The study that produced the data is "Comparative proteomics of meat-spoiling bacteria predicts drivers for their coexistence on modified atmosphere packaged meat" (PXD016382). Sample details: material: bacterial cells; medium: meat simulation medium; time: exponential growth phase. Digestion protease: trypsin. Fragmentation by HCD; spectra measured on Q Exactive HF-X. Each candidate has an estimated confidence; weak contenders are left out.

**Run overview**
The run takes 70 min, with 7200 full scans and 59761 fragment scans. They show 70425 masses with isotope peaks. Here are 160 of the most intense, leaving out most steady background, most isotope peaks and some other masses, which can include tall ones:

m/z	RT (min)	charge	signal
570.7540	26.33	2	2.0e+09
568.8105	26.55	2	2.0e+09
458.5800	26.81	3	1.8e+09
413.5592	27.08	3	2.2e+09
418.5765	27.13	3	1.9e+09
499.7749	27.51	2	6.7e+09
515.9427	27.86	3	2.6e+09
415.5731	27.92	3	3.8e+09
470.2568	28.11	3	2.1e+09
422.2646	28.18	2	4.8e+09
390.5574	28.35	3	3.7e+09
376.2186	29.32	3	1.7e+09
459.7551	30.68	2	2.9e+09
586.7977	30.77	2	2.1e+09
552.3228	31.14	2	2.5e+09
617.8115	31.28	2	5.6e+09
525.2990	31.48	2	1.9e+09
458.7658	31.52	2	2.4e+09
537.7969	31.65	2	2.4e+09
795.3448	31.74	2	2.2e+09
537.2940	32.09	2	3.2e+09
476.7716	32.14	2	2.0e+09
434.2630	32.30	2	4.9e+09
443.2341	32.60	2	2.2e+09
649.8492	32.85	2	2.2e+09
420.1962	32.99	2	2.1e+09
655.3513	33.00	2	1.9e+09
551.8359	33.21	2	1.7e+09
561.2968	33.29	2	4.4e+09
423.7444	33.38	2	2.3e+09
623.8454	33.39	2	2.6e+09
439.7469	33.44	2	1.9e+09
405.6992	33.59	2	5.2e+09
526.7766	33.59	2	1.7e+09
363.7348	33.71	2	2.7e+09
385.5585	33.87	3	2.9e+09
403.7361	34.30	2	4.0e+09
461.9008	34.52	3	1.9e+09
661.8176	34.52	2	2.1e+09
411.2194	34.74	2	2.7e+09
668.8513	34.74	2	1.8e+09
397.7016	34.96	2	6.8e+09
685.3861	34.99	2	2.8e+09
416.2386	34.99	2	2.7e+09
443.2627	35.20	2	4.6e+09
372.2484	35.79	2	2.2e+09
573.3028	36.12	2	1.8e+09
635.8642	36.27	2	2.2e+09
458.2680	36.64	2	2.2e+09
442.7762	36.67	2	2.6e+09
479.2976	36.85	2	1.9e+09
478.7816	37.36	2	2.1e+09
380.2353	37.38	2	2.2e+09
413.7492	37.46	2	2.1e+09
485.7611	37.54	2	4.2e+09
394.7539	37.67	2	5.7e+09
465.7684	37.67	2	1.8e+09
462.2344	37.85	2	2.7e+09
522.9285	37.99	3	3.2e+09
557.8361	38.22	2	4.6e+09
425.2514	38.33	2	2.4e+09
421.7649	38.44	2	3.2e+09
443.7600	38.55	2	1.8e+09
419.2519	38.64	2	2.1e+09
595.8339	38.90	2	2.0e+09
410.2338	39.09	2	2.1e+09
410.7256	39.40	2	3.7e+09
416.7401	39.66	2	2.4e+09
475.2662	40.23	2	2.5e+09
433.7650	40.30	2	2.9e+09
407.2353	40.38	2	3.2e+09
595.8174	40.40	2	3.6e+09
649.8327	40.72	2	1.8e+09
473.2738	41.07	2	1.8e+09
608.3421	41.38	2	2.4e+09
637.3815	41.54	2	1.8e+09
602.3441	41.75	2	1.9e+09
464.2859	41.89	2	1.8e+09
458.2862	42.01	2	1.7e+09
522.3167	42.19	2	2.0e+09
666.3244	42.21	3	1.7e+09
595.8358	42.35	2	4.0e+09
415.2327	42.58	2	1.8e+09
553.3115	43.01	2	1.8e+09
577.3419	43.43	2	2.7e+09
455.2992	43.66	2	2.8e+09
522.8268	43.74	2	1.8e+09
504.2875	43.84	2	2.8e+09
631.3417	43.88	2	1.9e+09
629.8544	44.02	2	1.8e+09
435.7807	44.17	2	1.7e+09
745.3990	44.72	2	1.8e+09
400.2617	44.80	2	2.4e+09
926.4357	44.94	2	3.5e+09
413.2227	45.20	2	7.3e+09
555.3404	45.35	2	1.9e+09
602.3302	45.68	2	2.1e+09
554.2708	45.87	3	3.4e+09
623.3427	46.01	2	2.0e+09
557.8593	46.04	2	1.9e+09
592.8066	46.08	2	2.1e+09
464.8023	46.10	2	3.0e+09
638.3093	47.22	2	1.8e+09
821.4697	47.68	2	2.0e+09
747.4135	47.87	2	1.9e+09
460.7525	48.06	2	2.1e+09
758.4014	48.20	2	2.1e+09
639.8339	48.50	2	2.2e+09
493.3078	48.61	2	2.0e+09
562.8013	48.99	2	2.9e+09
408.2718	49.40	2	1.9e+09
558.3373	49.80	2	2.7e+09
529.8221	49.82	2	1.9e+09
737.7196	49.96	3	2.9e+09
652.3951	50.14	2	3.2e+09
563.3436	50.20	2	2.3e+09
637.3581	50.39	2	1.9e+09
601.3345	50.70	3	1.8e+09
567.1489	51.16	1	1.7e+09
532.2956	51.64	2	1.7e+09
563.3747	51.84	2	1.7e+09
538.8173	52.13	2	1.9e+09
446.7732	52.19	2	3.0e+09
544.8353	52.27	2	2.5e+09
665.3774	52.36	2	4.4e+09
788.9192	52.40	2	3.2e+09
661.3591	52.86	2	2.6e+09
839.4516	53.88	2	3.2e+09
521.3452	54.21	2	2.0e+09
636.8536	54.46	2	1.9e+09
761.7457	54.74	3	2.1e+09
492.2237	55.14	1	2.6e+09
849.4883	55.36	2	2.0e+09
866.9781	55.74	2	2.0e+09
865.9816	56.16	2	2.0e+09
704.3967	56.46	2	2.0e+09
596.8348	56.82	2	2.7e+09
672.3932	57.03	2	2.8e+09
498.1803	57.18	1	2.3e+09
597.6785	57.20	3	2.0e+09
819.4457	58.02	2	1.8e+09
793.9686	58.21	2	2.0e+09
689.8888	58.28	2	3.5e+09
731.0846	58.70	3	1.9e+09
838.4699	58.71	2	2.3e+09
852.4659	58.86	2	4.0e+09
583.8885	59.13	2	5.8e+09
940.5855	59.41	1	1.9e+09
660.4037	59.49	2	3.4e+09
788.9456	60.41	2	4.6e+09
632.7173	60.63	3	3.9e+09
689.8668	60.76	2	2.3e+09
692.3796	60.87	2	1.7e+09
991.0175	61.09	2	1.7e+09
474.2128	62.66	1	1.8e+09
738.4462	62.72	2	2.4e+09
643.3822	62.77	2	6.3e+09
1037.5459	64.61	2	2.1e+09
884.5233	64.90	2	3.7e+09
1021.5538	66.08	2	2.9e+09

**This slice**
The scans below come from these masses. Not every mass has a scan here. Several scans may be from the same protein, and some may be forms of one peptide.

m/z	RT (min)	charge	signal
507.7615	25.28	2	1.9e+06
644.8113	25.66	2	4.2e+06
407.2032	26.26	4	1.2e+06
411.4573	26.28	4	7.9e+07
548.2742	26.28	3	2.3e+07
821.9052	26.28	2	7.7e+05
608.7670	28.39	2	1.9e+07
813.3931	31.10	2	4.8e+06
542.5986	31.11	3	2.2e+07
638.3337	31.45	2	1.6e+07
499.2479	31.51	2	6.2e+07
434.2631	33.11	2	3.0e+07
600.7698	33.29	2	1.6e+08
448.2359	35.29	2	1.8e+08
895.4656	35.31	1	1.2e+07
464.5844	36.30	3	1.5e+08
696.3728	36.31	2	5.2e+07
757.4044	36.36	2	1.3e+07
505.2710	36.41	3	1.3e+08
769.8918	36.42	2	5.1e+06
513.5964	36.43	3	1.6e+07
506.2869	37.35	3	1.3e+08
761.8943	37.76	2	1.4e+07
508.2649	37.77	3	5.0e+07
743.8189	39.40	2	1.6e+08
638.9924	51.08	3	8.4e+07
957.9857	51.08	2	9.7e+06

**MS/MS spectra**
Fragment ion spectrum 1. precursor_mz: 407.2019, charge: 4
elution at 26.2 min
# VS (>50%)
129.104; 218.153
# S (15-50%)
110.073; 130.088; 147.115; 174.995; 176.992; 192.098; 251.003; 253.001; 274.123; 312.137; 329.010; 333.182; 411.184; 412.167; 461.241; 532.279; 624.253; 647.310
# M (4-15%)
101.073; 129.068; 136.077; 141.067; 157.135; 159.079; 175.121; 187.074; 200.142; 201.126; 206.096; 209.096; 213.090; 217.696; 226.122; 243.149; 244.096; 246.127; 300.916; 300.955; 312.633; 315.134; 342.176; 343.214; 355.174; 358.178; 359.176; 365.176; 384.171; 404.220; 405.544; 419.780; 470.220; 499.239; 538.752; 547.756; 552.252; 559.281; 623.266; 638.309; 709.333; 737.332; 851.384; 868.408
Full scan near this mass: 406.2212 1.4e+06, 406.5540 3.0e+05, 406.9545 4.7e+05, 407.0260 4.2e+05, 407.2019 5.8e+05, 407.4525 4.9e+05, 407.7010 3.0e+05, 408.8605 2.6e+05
Ions assigned: y1 +K (147.115); y2 +A (218.153); y3 +D (333.182); y4 +A (404.220); y5 +G (461.241); y6 +A (532.279); y7 +D (647.310); y11^2 (559.281); y12^3 +P (405.544); b3 +[-17.0265]-QYH (412.167); b5 +PD (624.253); b5^2 (312.633); b6 +I (737.332); b7 +N (851.384); b9^2 +KD (547.756); b13^3 (470.220); y1-H2O (129.104); y1-NH3 (130.088); y2-H2O (200.142); y2-NH3 (201.126); b9-H2O^2 (538.752); a3 (384.171); int. AG (129.068); int. DA-CO (159.079); int. DA (187.074); int. PD (213.090); int. NK (243.149); int. DAG (244.096); int. DAGA (315.134); int. NKD (358.178); immonium Q (101.073); immonium H (110.073); immonium Y (136.077)
Plausible peptides:
1. [-17.0265]-QYHPDINKDAGADAK - confident

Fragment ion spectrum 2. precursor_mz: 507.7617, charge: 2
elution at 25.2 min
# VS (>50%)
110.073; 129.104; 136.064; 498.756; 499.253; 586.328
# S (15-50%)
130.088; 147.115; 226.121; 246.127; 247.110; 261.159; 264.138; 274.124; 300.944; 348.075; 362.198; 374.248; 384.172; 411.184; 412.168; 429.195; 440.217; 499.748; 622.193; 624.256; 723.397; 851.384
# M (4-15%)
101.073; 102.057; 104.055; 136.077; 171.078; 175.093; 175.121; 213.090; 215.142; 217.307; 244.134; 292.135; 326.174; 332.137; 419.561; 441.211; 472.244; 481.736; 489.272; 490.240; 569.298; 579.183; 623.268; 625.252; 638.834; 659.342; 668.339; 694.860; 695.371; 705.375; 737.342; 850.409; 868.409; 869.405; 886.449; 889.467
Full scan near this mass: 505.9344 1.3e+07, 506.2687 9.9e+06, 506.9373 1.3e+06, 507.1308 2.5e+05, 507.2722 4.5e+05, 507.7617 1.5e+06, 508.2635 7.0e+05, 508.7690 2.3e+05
Ions assigned: y1 +K (147.115); y2 +N (261.159); y3 +I (374.248); y4 +D (489.272); y5 +P (586.328); y6 +H (723.397); y6^2 (362.198); y7 +Y (886.449); b2 +QY (292.135); b3 +H (429.195); b7 (868.409); y1-H2O (129.104); y1-NH3 (130.088); y2-NH3 (244.134); y4-NH3 (472.244); y5-NH3 (569.298); y6-H2O (705.375); b2-H2O (274.124); b3-H2O (411.184); b3-NH3 (412.168); b5-H2O (623.268); b5-NH3 (624.256); b6-NH3 (737.342); b7-NH3 (851.384); a1 (101.073); a2 (264.138); precursor-H2O^2 (498.756); precursor-NH3^2 (499.253); int. PD (213.090); int. PDI (326.174); int. PDIN (440.217); immonium H (110.073); immonium Y (136.077)
Plausible peptides:
1. QYHPDINK - confident

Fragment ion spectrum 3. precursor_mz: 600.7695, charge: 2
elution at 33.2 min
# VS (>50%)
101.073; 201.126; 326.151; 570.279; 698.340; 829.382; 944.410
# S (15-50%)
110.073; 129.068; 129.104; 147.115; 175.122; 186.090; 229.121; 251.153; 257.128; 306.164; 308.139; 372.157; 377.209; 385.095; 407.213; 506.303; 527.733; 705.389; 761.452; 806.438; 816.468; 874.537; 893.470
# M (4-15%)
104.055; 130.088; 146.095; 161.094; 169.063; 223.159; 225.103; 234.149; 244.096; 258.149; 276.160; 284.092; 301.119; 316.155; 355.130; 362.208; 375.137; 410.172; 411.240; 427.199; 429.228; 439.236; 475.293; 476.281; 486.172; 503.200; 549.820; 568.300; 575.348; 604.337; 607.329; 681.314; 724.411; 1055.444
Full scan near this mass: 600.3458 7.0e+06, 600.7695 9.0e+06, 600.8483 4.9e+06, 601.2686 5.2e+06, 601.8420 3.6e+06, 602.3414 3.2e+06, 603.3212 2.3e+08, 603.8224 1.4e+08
Ions assigned: y1 +R (175.122); y2 +M (306.164); y3 +T (407.213); y4 +Y (570.279); y5 +Q (698.340); y6 +M (829.382); y7 +D (944.410); b2 +AG (129.068); b3 +Q (257.128); b4 +D (372.157); b5 +M (503.200); y5-NH3 (681.314); y8-NH3 (1055.444); y8-H2O^2 (527.733); b4-NH3 (355.130); b5-NH3 (486.172); a2 (101.073); int. GQD (301.119); int. QDM (375.137); immonium M (104.055)
Plausible peptides:
1. AGQDMQYTMR - confident
Likely also present: TSHISVVVTEK [z=2] - y1 (147.115); y2 (276.160); b3 (326.151); y3 (377.209); b4 (439.236); y4 (476.281); y5 (575.348); b7 (724.411); y7 (761.452); y8 (874.537)

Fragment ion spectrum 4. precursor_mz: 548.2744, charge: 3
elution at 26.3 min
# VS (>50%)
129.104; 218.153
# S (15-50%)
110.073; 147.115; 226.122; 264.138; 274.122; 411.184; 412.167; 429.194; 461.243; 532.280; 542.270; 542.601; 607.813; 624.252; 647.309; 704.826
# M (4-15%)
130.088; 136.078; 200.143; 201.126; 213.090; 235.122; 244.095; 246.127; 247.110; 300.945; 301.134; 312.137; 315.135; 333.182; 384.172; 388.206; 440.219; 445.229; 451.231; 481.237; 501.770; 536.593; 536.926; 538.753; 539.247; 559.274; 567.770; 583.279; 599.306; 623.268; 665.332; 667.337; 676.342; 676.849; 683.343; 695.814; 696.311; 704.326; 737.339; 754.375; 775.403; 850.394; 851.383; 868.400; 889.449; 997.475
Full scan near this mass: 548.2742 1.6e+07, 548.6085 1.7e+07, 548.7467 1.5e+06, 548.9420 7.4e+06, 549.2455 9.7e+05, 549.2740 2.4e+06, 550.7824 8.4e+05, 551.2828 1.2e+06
Compared with scan 1, this peptide measures about 17.02 Da heavier. Recurring here: that scan's y1, y2, y3, y5, y6 and y7. Moved by the same mass: scan 1's b3 to 429.194, b7 to 868.400.
Ions assigned: y1 +K (147.115); y2 +A (218.153); y3 +D (333.182); y5 +GA (461.243); y6 +A (532.280); y7 +D (647.309); y8 +K (775.403); y8^2 (388.206); y9 +N (889.449); y9^2 (445.229); y10^2 +I (501.770); y12^2 +PD (607.813); y13^2 +H (676.342); y13^3 (451.231); b3 +QYH (429.194); b7 (868.400); y1-H2O (129.104); y1-NH3 (130.088); y2-H2O (200.143); y2-NH3 (201.126); y13-H2O^2 (667.337); b2-H2O (274.122); b3-H2O (411.184); b3-NH3 (412.167); b5-H2O (623.268); b5-NH3 (624.252); b5-H2O^2 (312.137); b6-NH3 (737.339); b7-H2O (850.394); b7-NH3 (851.383); b10-NH3^2 (583.279); b13-H2O^2 (704.326); b13-NH3^2 (704.826); a2 (264.138); precursor-H2O^3 (542.270); precursor-NH3^3 (542.601); int. PD (213.090); int. HP (235.122); int. DAG (244.095); int. YH (301.134); int. DAGA (315.135); int. PDIN (440.219); int. PDINKD (683.343); immonium H (110.073); immonium Y (136.078); y13^2 M+1 (676.849)
Plausible peptides:
1. QYHPDINKDAGADAK - confident

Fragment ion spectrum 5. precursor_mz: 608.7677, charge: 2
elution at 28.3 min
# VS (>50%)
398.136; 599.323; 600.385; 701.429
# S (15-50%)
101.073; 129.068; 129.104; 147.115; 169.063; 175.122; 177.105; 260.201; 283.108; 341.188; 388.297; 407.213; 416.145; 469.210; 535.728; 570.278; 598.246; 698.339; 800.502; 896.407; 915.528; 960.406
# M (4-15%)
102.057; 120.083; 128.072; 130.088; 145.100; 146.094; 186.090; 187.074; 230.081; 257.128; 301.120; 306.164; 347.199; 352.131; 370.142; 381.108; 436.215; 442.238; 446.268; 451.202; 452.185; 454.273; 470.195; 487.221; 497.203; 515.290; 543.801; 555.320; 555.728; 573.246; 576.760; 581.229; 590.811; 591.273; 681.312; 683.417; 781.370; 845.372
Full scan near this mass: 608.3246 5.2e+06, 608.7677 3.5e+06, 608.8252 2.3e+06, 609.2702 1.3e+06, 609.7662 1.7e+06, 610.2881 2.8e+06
Against scan 3, the neutral mass is about 16.00 Da heavier. The peaks in common include scan 3's b2, b3, y1, y2, y3, y4 and y5. Moved by the same mass: scan 3's y6 to 845.372, y7 to 960.406.
Ions assigned: y1 +R (175.122); y2 +M (306.164); y3 +T (407.213); y4 +Y (570.278); y5 +Q (698.339); y6 +M[+15.9949] (845.372); y7 +D (960.406); y9^2 +GQ (573.246); b2 +AG (129.068); b3 +Q (257.128); y5-NH3 (681.312); y7-CH4SO (896.407); y8-H2O^2 (535.728); a2 (101.073)
Plausible peptides:
1. AGQDM[+15.9949]QYTMR - confident
Likely also present: EGNDVTPDKLK [z=2] - y1 (147.115); b2 (187.074); y2 (260.201); b3 (301.120); y3 (388.297); b4 (416.145); y6 (701.429); y7 (800.502); y8 (915.528)

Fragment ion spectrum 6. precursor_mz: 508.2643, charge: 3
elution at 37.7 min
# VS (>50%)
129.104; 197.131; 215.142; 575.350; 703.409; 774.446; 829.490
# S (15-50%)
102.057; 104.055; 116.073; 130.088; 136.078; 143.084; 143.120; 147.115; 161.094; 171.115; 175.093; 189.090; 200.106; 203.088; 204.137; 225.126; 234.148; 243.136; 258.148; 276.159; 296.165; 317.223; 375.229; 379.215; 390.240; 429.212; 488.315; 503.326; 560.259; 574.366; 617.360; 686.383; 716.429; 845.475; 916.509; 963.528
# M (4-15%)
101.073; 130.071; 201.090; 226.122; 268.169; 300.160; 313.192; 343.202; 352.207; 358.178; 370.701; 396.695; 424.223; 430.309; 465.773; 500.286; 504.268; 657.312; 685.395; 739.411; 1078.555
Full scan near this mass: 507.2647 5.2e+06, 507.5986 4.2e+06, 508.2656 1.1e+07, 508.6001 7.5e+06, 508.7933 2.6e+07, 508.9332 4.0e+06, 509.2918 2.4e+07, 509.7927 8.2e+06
Ions assigned: y1 +K (147.115); y2 +S (234.148); y4 +GV (390.240); y5 +L (503.326); y6 +A (574.366); y7 +E (703.409); y7^2 (352.207); y9 +PY (963.528); y10 +D (1078.555); b2 +MA (203.088); b5 +NKD (560.259); b6 +P (657.312); y1-H2O (129.104); y1-NH3 (130.088); y7-H2O (685.395); y7-NH3 (686.383); y7-H2O^2 (343.202); a2 (175.093); int. NKD (358.178); immonium E (102.057); immonium M (104.055); immonium Y (136.078)
Plausible peptides:
1. MANKDPYEALGVSK - confident
Likely also present: VAEVIEVEK [z=2] - b2 (171.115); y2 (276.159); b3 (300.160); y3 (375.229); y5 (617.360); y6 (716.429); y7 (845.475); y8 (916.509)

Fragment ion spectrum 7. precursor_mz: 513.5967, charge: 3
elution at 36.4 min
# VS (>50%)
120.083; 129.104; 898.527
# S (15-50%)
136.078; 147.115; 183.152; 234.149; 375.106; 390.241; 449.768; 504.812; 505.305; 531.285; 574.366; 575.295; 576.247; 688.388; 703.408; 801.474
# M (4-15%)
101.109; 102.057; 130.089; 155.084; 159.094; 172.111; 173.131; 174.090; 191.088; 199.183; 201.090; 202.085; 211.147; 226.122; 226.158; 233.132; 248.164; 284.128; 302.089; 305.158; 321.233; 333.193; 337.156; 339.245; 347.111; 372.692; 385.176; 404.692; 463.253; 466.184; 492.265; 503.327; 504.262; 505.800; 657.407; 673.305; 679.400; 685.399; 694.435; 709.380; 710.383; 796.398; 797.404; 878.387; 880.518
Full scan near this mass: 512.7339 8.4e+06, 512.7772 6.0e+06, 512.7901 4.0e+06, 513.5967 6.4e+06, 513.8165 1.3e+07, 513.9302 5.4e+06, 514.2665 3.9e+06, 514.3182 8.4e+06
Against scan 6, this peptide measures about 16.00 Da heavier. The peaks in common include scan 6's y1, y2, y4, y5, y6 and y7. Moved by the same mass: scan 6's b6 to 673.305.
Ions assigned: y1 +K (147.115); y2 +S (234.149); y4 +GV (390.241); y5 +L (503.327); y6 +A (574.366); y7 +E (703.408); b6 (673.305); b6^2 (337.156); y1-H2O (129.104); y1-NH3 (130.089); y7-H2O (685.399); b2-CH4SO (155.084); a2 (191.088); precursor-CH4SO^3 (492.265); immonium K (101.109); immonium E (102.057); immonium Y (136.078)
Plausible peptides:
1. M[+15.9949]ANKDPYEALGVSK - confident
Likely also present: KPIIAGNWK [z=2] - b2 (226.158); b3 (339.245); y4 (504.262); y6 (688.388); b7 (694.435); y7 (801.474); b8 (880.518); y8 (898.527)

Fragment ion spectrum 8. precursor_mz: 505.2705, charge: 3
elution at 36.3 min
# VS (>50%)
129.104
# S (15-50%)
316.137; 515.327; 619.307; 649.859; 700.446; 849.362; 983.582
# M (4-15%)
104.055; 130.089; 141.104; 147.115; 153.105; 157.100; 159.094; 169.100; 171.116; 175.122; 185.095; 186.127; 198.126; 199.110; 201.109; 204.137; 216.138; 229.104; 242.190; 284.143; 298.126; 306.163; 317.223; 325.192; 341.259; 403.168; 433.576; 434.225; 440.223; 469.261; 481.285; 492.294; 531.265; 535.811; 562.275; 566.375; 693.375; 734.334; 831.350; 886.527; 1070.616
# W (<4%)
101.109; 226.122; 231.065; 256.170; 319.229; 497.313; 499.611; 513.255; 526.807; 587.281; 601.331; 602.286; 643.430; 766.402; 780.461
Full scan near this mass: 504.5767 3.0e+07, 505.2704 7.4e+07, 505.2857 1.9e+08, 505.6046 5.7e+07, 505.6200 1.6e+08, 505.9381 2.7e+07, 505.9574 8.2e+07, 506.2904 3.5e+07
Ions assigned: y1 +R (175.122); y2 +M (306.163); y3 +Q (434.225); y5 +GQ (619.307); y6 +D (734.334); y7 +D (849.362); y11^2 (587.281); b2 +LK (242.190); b3 +V (341.259); b6 +PAG (566.375); b8 +VD (780.461); y5-NH3 (602.286); y7-H2O (831.350); int. PAG (226.122); int. VPAG (325.192); int. PAGVD (440.223); immonium K (101.109); immonium M (104.055)
Plausible peptides:
1. LKVPAGVDDGQQMR - confident

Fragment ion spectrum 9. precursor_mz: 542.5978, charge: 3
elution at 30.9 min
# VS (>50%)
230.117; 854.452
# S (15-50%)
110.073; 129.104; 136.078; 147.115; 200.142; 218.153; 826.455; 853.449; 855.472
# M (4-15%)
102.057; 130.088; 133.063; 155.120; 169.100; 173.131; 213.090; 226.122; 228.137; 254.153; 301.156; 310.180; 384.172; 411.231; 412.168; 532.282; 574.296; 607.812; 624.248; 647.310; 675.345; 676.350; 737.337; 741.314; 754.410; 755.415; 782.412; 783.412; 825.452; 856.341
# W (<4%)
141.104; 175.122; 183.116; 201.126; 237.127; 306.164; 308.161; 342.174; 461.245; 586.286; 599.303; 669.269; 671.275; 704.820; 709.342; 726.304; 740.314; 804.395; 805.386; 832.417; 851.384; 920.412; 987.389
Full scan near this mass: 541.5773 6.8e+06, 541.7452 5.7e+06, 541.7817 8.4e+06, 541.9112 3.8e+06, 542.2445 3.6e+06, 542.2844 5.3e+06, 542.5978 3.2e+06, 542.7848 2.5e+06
Same neutral mass as scan 1, in a different charge state, but 5 min later. The peaks in common include that scan's b5, b6, b7, y1, y2, y5, y6 and y7.
Ions assigned: y1 +K (147.115); y2 +A (218.153); y5 +GAD (461.245); y6 +A (532.282); y7 +D (647.310); y12^2 (607.812); y13^2 +H (676.350); b3 +[-17.0265]-QYH (412.168); b5 +PD (624.248); b6 +I (737.337); b7 +N (851.384); b13^2 (704.820); y1-H2O (129.104); y1-NH3 (130.088); y2-H2O (200.142); y2-NH3 (201.126); y12-NH3^2 (599.303); a3 (384.172); a6 (709.342); immonium H (110.073); immonium Y (136.078)
Plausible peptides:
1. [-17.0265]-QYHPDINKDAGADAK - confident

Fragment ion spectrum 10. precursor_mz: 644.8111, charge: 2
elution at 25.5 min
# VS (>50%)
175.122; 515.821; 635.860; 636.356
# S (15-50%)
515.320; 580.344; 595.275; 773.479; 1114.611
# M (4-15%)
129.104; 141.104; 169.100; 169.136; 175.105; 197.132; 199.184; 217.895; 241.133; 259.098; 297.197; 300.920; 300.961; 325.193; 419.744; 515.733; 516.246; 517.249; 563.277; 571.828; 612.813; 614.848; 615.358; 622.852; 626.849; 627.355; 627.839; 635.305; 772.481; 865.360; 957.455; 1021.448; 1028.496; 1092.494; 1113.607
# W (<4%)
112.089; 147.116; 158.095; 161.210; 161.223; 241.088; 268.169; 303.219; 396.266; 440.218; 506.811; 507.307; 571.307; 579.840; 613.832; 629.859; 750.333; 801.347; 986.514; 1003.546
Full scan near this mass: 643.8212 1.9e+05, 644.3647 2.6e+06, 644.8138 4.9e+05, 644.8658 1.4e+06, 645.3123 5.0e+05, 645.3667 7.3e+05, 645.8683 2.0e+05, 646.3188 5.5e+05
Ions assigned: y1 +R (175.122); y5 (635.305); y6 +D (750.333); y7 +D (865.360); y9 +GV (1021.448); y10 +A (1092.494); y11^2 +P (595.275); b2 +VP (197.132); b3 +A (268.169); b4 +G (325.193); y1-NH3 (158.095); y5-CH4SO (571.307); y9-CH4SO (957.455); y10-CH4SO (1028.496); y11-CH4SO^2 (563.277); a2 (169.136); a4 (297.197); precursor-CH4SO^2 (612.813); int. PAGVD (440.218); immonium R-NH3 (112.089)
Plausible peptides:
1. VPAGVDDGQQM[+15.9949]R - confident

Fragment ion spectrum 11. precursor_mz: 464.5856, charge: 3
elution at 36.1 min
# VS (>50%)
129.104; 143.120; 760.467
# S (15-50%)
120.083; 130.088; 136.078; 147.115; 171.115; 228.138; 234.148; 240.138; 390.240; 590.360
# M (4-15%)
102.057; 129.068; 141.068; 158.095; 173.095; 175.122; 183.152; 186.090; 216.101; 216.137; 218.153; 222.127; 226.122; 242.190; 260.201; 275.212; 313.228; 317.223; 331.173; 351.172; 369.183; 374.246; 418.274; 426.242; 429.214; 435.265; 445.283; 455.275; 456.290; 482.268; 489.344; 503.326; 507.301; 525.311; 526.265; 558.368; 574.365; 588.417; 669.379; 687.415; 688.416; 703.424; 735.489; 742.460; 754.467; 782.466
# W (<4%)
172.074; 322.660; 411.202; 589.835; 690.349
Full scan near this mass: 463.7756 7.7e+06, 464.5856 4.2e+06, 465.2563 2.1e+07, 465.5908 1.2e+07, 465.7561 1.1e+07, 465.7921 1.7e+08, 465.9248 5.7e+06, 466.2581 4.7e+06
Relative to scan 6, the neutral mass is about 131.04 Da lighter. Shared peaks include scan 6's y1, y2, y4, y5 and y6. Moved by the same mass: scan 6's b5 to 429.214 (b4 here), b6 to 526.265 (b5 here).
Ions assigned: y1 +K (147.115); y2 +S (234.148); y4 +GV (390.240); y5 +L (503.326); y6 +A (574.365); y9^2 +PYE (482.268); b2 +AN (186.090); b4 +KD (429.214); b5 +P (526.265); y1-H2O (129.104); y1-NH3 (130.088); y2-H2O (216.137); b4-H2O (411.202); a2 (158.095); immonium E (102.057); immonium Y (136.078)
Plausible peptides:
1. ANKDPYEALGVSK - confident

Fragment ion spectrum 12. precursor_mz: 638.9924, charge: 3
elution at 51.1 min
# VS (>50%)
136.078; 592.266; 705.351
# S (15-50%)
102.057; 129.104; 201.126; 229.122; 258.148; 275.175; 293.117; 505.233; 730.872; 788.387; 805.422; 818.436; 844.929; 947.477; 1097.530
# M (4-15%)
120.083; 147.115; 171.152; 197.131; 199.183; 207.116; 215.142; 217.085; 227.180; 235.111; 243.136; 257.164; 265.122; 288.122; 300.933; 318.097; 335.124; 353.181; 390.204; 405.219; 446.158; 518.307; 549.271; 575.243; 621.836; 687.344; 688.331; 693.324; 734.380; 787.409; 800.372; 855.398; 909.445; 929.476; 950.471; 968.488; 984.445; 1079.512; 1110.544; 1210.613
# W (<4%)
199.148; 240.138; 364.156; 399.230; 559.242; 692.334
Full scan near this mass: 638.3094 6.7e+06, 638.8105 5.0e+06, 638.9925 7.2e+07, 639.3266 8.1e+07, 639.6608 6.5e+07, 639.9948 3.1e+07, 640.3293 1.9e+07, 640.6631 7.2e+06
Ions assigned: y1 +K (147.115); y2 +Q (275.175); y3 +D (390.204); y4 +D (505.233); y5 +S (592.266); y6 +L (705.351); y6^2 (353.181); y7 +I (818.436); y8 +E (947.477); y9 +Y (1110.544); b3 +FKE (405.219); b4 +I (518.307); b6 +SE (734.380); b7 +A (805.422); b8 +Y (968.488); b9 +E (1097.530); b9^2 (549.271); b10 +I (1210.613); y1-H2O (129.104); y2-H2O (257.164); y2-NH3 (258.148); y5-NH3 (575.243); y5-NH3^2 (288.122); y6-H2O (687.344); y6-NH3 (688.331); y8-H2O (929.476); b7-H2O (787.409); b7-NH3 (788.387); b8-H2O (950.471); b9-H2O (1079.512); int. IL-CO (199.183); int. IS (201.126); int. AY-CO (207.116); int. EI-CO (215.142); int. SE (217.085); int. IL (227.180); int. AY (235.111); int. EI (243.136); int. YE-CO (265.122); int. YE (293.117); int. SDD (318.097); int. EAY (364.156); int. SDDQ (446.158); immonium E (102.057); immonium F (120.083); immonium Y (136.078)
Plausible peptides:
1. FKEISEAYEILSDDQK - confident

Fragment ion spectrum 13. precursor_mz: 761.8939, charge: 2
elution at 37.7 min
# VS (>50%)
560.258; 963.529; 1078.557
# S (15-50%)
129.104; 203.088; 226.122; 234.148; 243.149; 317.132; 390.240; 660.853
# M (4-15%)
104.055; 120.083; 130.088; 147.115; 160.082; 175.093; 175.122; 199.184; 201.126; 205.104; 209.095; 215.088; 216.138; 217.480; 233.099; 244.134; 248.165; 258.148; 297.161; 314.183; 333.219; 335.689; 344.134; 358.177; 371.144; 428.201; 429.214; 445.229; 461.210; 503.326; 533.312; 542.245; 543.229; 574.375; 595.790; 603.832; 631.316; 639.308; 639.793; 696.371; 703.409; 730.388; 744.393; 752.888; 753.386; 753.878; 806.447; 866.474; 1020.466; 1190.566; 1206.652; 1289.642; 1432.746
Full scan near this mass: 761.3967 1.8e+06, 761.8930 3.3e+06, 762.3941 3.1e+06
The same neutral mass as scan 6, in a different charge state and at about the same time. The peaks in common include scan 6's b5, y1, y2, y4, y5, y7, y9 and y10.
Ions assigned: y1 +K (147.115); y2 +S (234.148); y3 +V (333.219); y4 +G (390.240); y5 +L (503.326); y7 +EA (703.409); y8 +Y (866.474); y9 +P (963.529); y10 +D (1078.557); y11 +K (1206.652); y11^2 (603.832); y12^2 +N (660.853); y13^2 +A (696.371); b2 +MA (203.088); b3 +N (317.132); b4 +K (445.229); b5 +D (560.258); b9 (1020.466); b11 +LG (1190.566); b11^2 (595.790); b12 +V (1289.642); y1-H2O (129.104); y1-NH3 (130.088); y2-H2O (216.138); b4-NH3 (428.201); b5-H2O (542.245); b5-NH3 (543.229); a2 (175.093); precursor-H2O^2 (752.888); precursor-NH3^2 (753.386); int. NK (243.149); int. KD (244.134); int. NKD (358.177); int. ANKD (429.214); int. PYEA (461.210); int. PYEALG (631.316); immonium M (104.055)
Plausible peptides:
1. MANKDPYEALGVSK - confident

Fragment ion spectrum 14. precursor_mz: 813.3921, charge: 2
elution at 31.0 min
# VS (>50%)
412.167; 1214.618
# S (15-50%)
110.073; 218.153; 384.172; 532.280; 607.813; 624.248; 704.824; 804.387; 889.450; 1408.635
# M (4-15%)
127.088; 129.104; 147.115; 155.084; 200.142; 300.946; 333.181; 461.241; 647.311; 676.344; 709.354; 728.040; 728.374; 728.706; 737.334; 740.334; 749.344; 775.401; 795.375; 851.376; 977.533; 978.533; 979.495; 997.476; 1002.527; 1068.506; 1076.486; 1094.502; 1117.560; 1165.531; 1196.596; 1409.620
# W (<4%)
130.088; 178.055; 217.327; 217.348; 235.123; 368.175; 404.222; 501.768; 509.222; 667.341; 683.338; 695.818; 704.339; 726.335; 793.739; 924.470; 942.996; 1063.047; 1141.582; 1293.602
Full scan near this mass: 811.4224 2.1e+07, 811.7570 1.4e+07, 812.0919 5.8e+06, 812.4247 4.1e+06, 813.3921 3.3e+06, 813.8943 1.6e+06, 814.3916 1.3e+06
Same neutral mass as scan 9, in a different charge state and at about the same time. Shared peaks include that scan's b13^2, y1, y2, y5, y6, y7, y12^2 and y13^2.
Ions assigned: y1 +K (147.115); y2 +A (218.153); y3 +D (333.181); y4 +A (404.222); y5 +G (461.241); y6 +A (532.280); y7 +D (647.311); y8 +K (775.401); y9 +N (889.450); y10 +I (1002.527); y10^2 (501.768); y11 +D (1117.560); y12 +P (1214.618); y12^2 (607.813); y13^2 +H (676.344); b3 +[-17.0265]-QYH (412.167); b4 +P (509.222); b5 +D (624.248); b6 +I (737.334); b7 +N (851.376); b9 +KD (1094.502); b10 +A (1165.531); b12 +GA (1293.602); b13 +D (1408.635); b13^2 (704.824); b14^2 +A (740.334); y1-H2O (129.104); y1-NH3 (130.088); y2-H2O (200.142); y12-H2O (1196.596); y13-H2O^2 (667.341); b9-H2O (1076.486); b13-H2O^2 (695.818); a3 (384.172); precursor-H2O^2 (804.387); int. HP (235.123); immonium H (110.073)
Plausible peptides:
1. [-17.0265]-QYHPDINKDAGADAK - confident

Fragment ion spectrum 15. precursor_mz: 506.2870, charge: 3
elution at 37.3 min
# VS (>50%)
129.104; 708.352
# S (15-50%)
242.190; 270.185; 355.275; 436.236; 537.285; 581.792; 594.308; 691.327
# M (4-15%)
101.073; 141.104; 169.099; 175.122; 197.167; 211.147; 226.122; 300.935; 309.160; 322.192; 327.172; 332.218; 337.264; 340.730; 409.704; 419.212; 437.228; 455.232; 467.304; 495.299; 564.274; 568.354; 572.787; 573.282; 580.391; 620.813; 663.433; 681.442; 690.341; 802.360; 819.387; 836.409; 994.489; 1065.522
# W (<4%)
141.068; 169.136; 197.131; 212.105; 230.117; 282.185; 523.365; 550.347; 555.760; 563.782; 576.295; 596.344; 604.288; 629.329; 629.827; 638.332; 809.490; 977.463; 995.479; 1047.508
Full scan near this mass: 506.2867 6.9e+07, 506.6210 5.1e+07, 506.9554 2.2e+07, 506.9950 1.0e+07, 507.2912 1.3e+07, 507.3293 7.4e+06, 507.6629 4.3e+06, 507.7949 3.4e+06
Ions assigned: y1 +R (175.122); y2 +F (322.192); y3 +N (436.236); y4 +T (537.285); y5 +G (594.308); y6 +N (708.352); y7 +Q (836.409); y9 +GT (994.489); y10 +A (1065.522); y11^2 +P (581.792); y12^2 +I (638.332); b2 +LK (242.190); b3 +I (355.275); b5 +PA (523.365); b6 +G (580.391); b7 +T (681.442); y3-NH3 (419.212); y5-H2O (576.295); y6-H2O (690.341); y6-NH3 (691.327); y7-NH3 (819.387); y7-H2O^2 (409.704); y9-NH3 (977.463); y10-H2O (1047.508); y11-H2O^2 (572.787); y11-NH3^2 (573.282); y12-H2O^2 (629.329); y12-NH3^2 (629.827); b3-H2O (337.264); b3-H2O^2 (169.136); b6-NH3^2 (282.185); b7-H2O (663.433); b7-H2O^2 (332.218); int. PA-CO (141.104); int. PA (169.099); int. IP (211.147); int. TQ-H2O (212.105); int. PAG (226.122); int. TQ (230.117); int. PAGT (327.172); int. PAGTQ (455.232); immonium Q (101.073)
Plausible peptides:
1. LKIPAGTQNGTNFR - confident

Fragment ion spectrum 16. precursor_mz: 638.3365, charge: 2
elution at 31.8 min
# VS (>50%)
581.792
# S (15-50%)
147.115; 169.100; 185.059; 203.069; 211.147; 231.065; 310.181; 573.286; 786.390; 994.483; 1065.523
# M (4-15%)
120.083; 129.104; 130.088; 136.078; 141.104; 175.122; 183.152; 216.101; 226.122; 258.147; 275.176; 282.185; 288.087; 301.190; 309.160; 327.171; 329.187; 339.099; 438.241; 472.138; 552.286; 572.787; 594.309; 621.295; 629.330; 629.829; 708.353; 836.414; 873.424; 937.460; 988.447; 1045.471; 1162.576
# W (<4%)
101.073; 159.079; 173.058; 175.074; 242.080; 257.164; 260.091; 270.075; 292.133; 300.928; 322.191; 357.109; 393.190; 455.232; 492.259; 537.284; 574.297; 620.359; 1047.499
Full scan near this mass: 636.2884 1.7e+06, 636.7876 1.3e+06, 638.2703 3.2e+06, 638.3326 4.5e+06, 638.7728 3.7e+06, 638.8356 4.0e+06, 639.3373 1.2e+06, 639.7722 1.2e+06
Compared with scan 15, this peptide measures about 241.18 Da lighter. The peaks in common include scan 15's y2, y4, y5, y6, y7, y9, y10 and y11^2. Shifted by that mass: scan 15's b5 to 282.185 (b3 here).
Ions assigned: y1 +R (175.122); y2 +F (322.191); y4 +TN (537.284); y5 +G (594.309); y6 +N (708.353); y7 +Q (836.414); y8 +T (937.460); y9 +G (994.483); y10 +A (1065.523); y11 +P (1162.576); y11^2 (581.792); b2 +IP (211.147); b3 +A (282.185); y11-H2O^2 (572.787); a2 (183.152); precursor-H2O^2 (629.330); int. PA-CO (141.104); int. GT (159.079); int. PA (169.100); int. TN (216.101); int. PAG (226.122); int. PAGT (327.171); int. PAGTQ (455.232); immonium Q (101.073); immonium F (120.083); y11-H2O^2 M+1 (573.286); precursor-H2O^2 M+1 (629.829)
Plausible peptides:
1. IPAGTQNGTNFR - confident
Likely also present: DDGNSFSNYQK [z=2] - y1 (147.115); b2 (231.065); y2 (275.176); b3 (288.087); y3 (438.241); y4 (552.286); y6 (786.390); y7 (873.424)

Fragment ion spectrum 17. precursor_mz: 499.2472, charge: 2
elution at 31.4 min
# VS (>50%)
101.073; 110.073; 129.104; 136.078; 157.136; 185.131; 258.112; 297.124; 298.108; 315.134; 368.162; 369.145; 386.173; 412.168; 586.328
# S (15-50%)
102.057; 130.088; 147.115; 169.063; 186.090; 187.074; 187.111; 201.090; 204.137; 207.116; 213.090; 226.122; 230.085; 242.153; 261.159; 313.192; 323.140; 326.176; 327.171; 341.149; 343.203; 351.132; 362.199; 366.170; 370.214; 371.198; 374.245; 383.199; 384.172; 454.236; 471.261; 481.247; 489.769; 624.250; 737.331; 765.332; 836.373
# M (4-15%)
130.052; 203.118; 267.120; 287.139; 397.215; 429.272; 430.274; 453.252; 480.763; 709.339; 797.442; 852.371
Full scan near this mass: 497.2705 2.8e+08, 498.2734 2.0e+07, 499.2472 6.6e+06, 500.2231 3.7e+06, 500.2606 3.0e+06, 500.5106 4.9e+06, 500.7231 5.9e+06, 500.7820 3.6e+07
Compared with scan 2, the neutral mass is about 17.03 Da lighter. Shared peaks include scan 2's y1, y2, y3, y5 and y6^2. Moved by the same mass: scan 2's b3 to 412.168.
Ions assigned: y1 +K (147.115); y2 +N (261.159); y3 +I (374.245); y5 +PD (586.328); y6^2 +H (362.199); b3 +[-17.0265]-QYH (412.168); b5 +PD (624.250); b6 +I (737.331); y1-H2O (129.104); y1-NH3 (130.088); y4-H2O (471.261); a3 (384.172); a6 (709.339); int. PDI (326.176); immonium Q (101.073); immonium H (110.073); immonium Y (136.078)
Plausible peptides:
1. [-17.0265]-QYHPDINK - confident

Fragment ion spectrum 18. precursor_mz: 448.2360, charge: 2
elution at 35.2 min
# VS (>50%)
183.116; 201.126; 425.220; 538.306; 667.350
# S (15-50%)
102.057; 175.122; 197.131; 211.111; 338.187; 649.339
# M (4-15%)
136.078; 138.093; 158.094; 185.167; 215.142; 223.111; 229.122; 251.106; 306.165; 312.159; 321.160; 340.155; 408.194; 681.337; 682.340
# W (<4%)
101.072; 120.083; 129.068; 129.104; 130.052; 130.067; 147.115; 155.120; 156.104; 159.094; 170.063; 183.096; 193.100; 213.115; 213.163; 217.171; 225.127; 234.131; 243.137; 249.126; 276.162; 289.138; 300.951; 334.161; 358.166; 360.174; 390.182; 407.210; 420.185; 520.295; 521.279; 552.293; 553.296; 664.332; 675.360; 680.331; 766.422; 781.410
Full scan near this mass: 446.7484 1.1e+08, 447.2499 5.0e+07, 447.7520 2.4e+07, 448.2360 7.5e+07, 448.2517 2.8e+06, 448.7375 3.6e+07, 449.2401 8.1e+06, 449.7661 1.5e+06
Ions assigned: y1 +R (175.122); y2 +Y (338.187); y3 +S (425.220); y4 +I (538.306); y5 +E (667.350); y6 +V (766.422); b2 +EV (229.122); b3 +E (358.166); y1-NH3 (158.094); y2-NH3 (321.160); y3-H2O (407.210); y3-NH3 (408.194); y4-H2O (520.295); y4-NH3 (521.279); y5-H2O (649.339); b2-H2O (211.111); b3-H2O (340.155); a1 (102.057); a2 (201.126); int. EI-CO (215.142); int. SY-CO (223.111); int. EI-H2O (225.127); int. EI (243.137); int. SY (251.106); immonium Y (136.078)
Plausible peptides:
1. EVEISYR - confident

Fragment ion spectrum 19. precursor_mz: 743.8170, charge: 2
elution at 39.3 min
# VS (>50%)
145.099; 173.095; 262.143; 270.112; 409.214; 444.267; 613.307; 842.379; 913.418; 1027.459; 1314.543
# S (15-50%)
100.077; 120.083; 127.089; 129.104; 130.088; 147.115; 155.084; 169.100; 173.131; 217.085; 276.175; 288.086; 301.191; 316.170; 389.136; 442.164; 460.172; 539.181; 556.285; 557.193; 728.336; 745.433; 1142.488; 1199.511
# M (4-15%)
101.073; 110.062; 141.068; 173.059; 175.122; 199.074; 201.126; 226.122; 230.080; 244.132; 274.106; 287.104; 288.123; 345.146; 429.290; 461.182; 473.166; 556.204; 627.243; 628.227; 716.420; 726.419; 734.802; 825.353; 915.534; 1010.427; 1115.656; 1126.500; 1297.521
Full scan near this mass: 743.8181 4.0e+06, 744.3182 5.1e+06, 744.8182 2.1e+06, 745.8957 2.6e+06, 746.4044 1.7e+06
Ions assigned: y1 +K (147.115); y2 +D (262.143); y3 +F (409.214); y4 +F (556.285); y5 +G (613.307); y6 +D (728.336); y7 +N (842.379); y8 +A (913.418); y9 +N (1027.459); y10 +D (1142.488); y11 +G (1199.511); y12 +D (1314.543); b2 +AT (173.095); b3 +D (288.123); b4 +G (345.146); b5 +D (460.172); y1-H2O (129.104); y1-NH3 (130.088); y2-H2O (244.132); y7-NH3 (825.353); y9-NH3 (1010.427); y12-NH3 (1297.521); b2-H2O (155.084); b3-H2O (270.112); b5-H2O (442.164); b6-H2O (556.204); b6-NH3 (557.193); b7-H2O (627.243); b7-NH3 (628.227); a2 (145.099); int. DG (173.059); int. TD-H2O (199.074); int. TD (217.085); int. DN (230.080); int. TDG (274.106); int. GDN (287.104); int. DGD (288.086); int. TDGD (389.136); immonium F (120.083)
Plausible peptides:
1. ATDGDNANDGFFDK - confident

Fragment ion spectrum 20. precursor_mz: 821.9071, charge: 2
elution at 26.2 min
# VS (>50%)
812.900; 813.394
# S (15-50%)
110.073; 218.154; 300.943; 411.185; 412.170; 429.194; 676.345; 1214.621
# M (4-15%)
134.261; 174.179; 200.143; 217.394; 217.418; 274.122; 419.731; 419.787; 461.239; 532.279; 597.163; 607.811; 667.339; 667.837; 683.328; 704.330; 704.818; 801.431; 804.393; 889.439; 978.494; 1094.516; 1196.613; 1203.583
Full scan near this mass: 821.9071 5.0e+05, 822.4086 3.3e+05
Same neutral mass as scan 4, in a different charge state and at about the same time. The peaks in common include scan 4's b3, y2, y5, y6, y9, y12^2 and y13^2.
Ions assigned: y2 +AK (218.154); y5 +GAD (461.239); y6 +A (532.279); y9 +NKD (889.439); y12 +PDI (1214.621); y12^2 (607.811); y13^2 +H (676.345); b3 +QYH (429.194); y2-H2O (200.143); y12-H2O (1196.613); y13-H2O^2 (667.339); y13-NH3^2 (667.837); b2-H2O (274.122); b3-H2O (411.185); b3-NH3 (412.170); b8-H2O (978.494); b9-NH3 (1094.516); b13-H2O^2 (704.330); b13-NH3^2 (704.818); precursor-H2O^2 (812.900); precursor-NH3^2 (813.394); immonium H (110.073)
Plausible peptides:
1. QYHPDINKDAGADAK - fairly confident

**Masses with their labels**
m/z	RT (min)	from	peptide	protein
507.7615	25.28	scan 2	QYHPDINK	dnaJ
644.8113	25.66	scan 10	VPAGVDDGQQM[+15.9949]R	dnaJ
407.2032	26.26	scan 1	[-17.0265]-QYHPDINKDAGADAK	dnaJ
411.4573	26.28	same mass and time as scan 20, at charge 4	QYHPDINKDAGADAK	dnaJ
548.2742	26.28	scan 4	QYHPDINKDAGADAK	dnaJ
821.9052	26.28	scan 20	QYHPDINKDAGADAK	dnaJ
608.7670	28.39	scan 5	AGQDM[+15.9949]QYTMR	dnaJ
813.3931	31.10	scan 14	[-17.0265]-QYHPDINKDAGADAK	dnaJ
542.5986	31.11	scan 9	[-17.0265]-QYHPDINKDAGADAK	dnaJ
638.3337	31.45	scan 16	IPAGTQNGTNFR	dnaJ
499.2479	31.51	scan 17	[-17.0265]-QYHPDINK	dnaJ
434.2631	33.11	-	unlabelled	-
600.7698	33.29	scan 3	AGQDMQYTMR	dnaJ
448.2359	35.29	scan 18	EVEISYR	dnaJ
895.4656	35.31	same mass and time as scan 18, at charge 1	EVEISYR	dnaJ
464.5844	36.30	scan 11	ANKDPYEALGVSK	dnaJ
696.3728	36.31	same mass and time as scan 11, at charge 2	ANKDPYEALGVSK	dnaJ
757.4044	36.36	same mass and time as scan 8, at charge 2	LKVPAGVDDGQQMR	dnaJ
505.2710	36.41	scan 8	LKVPAGVDDGQQMR	dnaJ
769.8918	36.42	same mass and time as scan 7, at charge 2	M[+15.9949]ANKDPYEALGVSK	dnaJ
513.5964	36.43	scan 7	M[+15.9949]ANKDPYEALGVSK	dnaJ
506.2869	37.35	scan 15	LKIPAGTQNGTNFR	dnaJ
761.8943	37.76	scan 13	MANKDPYEALGVSK	dnaJ
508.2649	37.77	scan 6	MANKDPYEALGVSK	dnaJ
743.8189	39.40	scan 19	ATDGDNANDGFFDK	dnaJ
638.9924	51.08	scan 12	FKEISEAYEILSDDQK	dnaJ
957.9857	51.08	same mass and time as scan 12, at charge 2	FKEISEAYEILSDDQK	dnaJ

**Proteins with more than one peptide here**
- Scans 1, 2, 3, 4, 5, 6, 7, 8, 9, 10, 11, 12, 13, 14, 15, 16, 17, 18, 19 and 20: 12 peptides of Chaperone protein DnaJ (dnaJ, A0A1D2LEQ7). These scans cover residues 1-14, 31-61, 115-124, 135-141, 161-174, 238-251 and 294-307 of its 315 residues.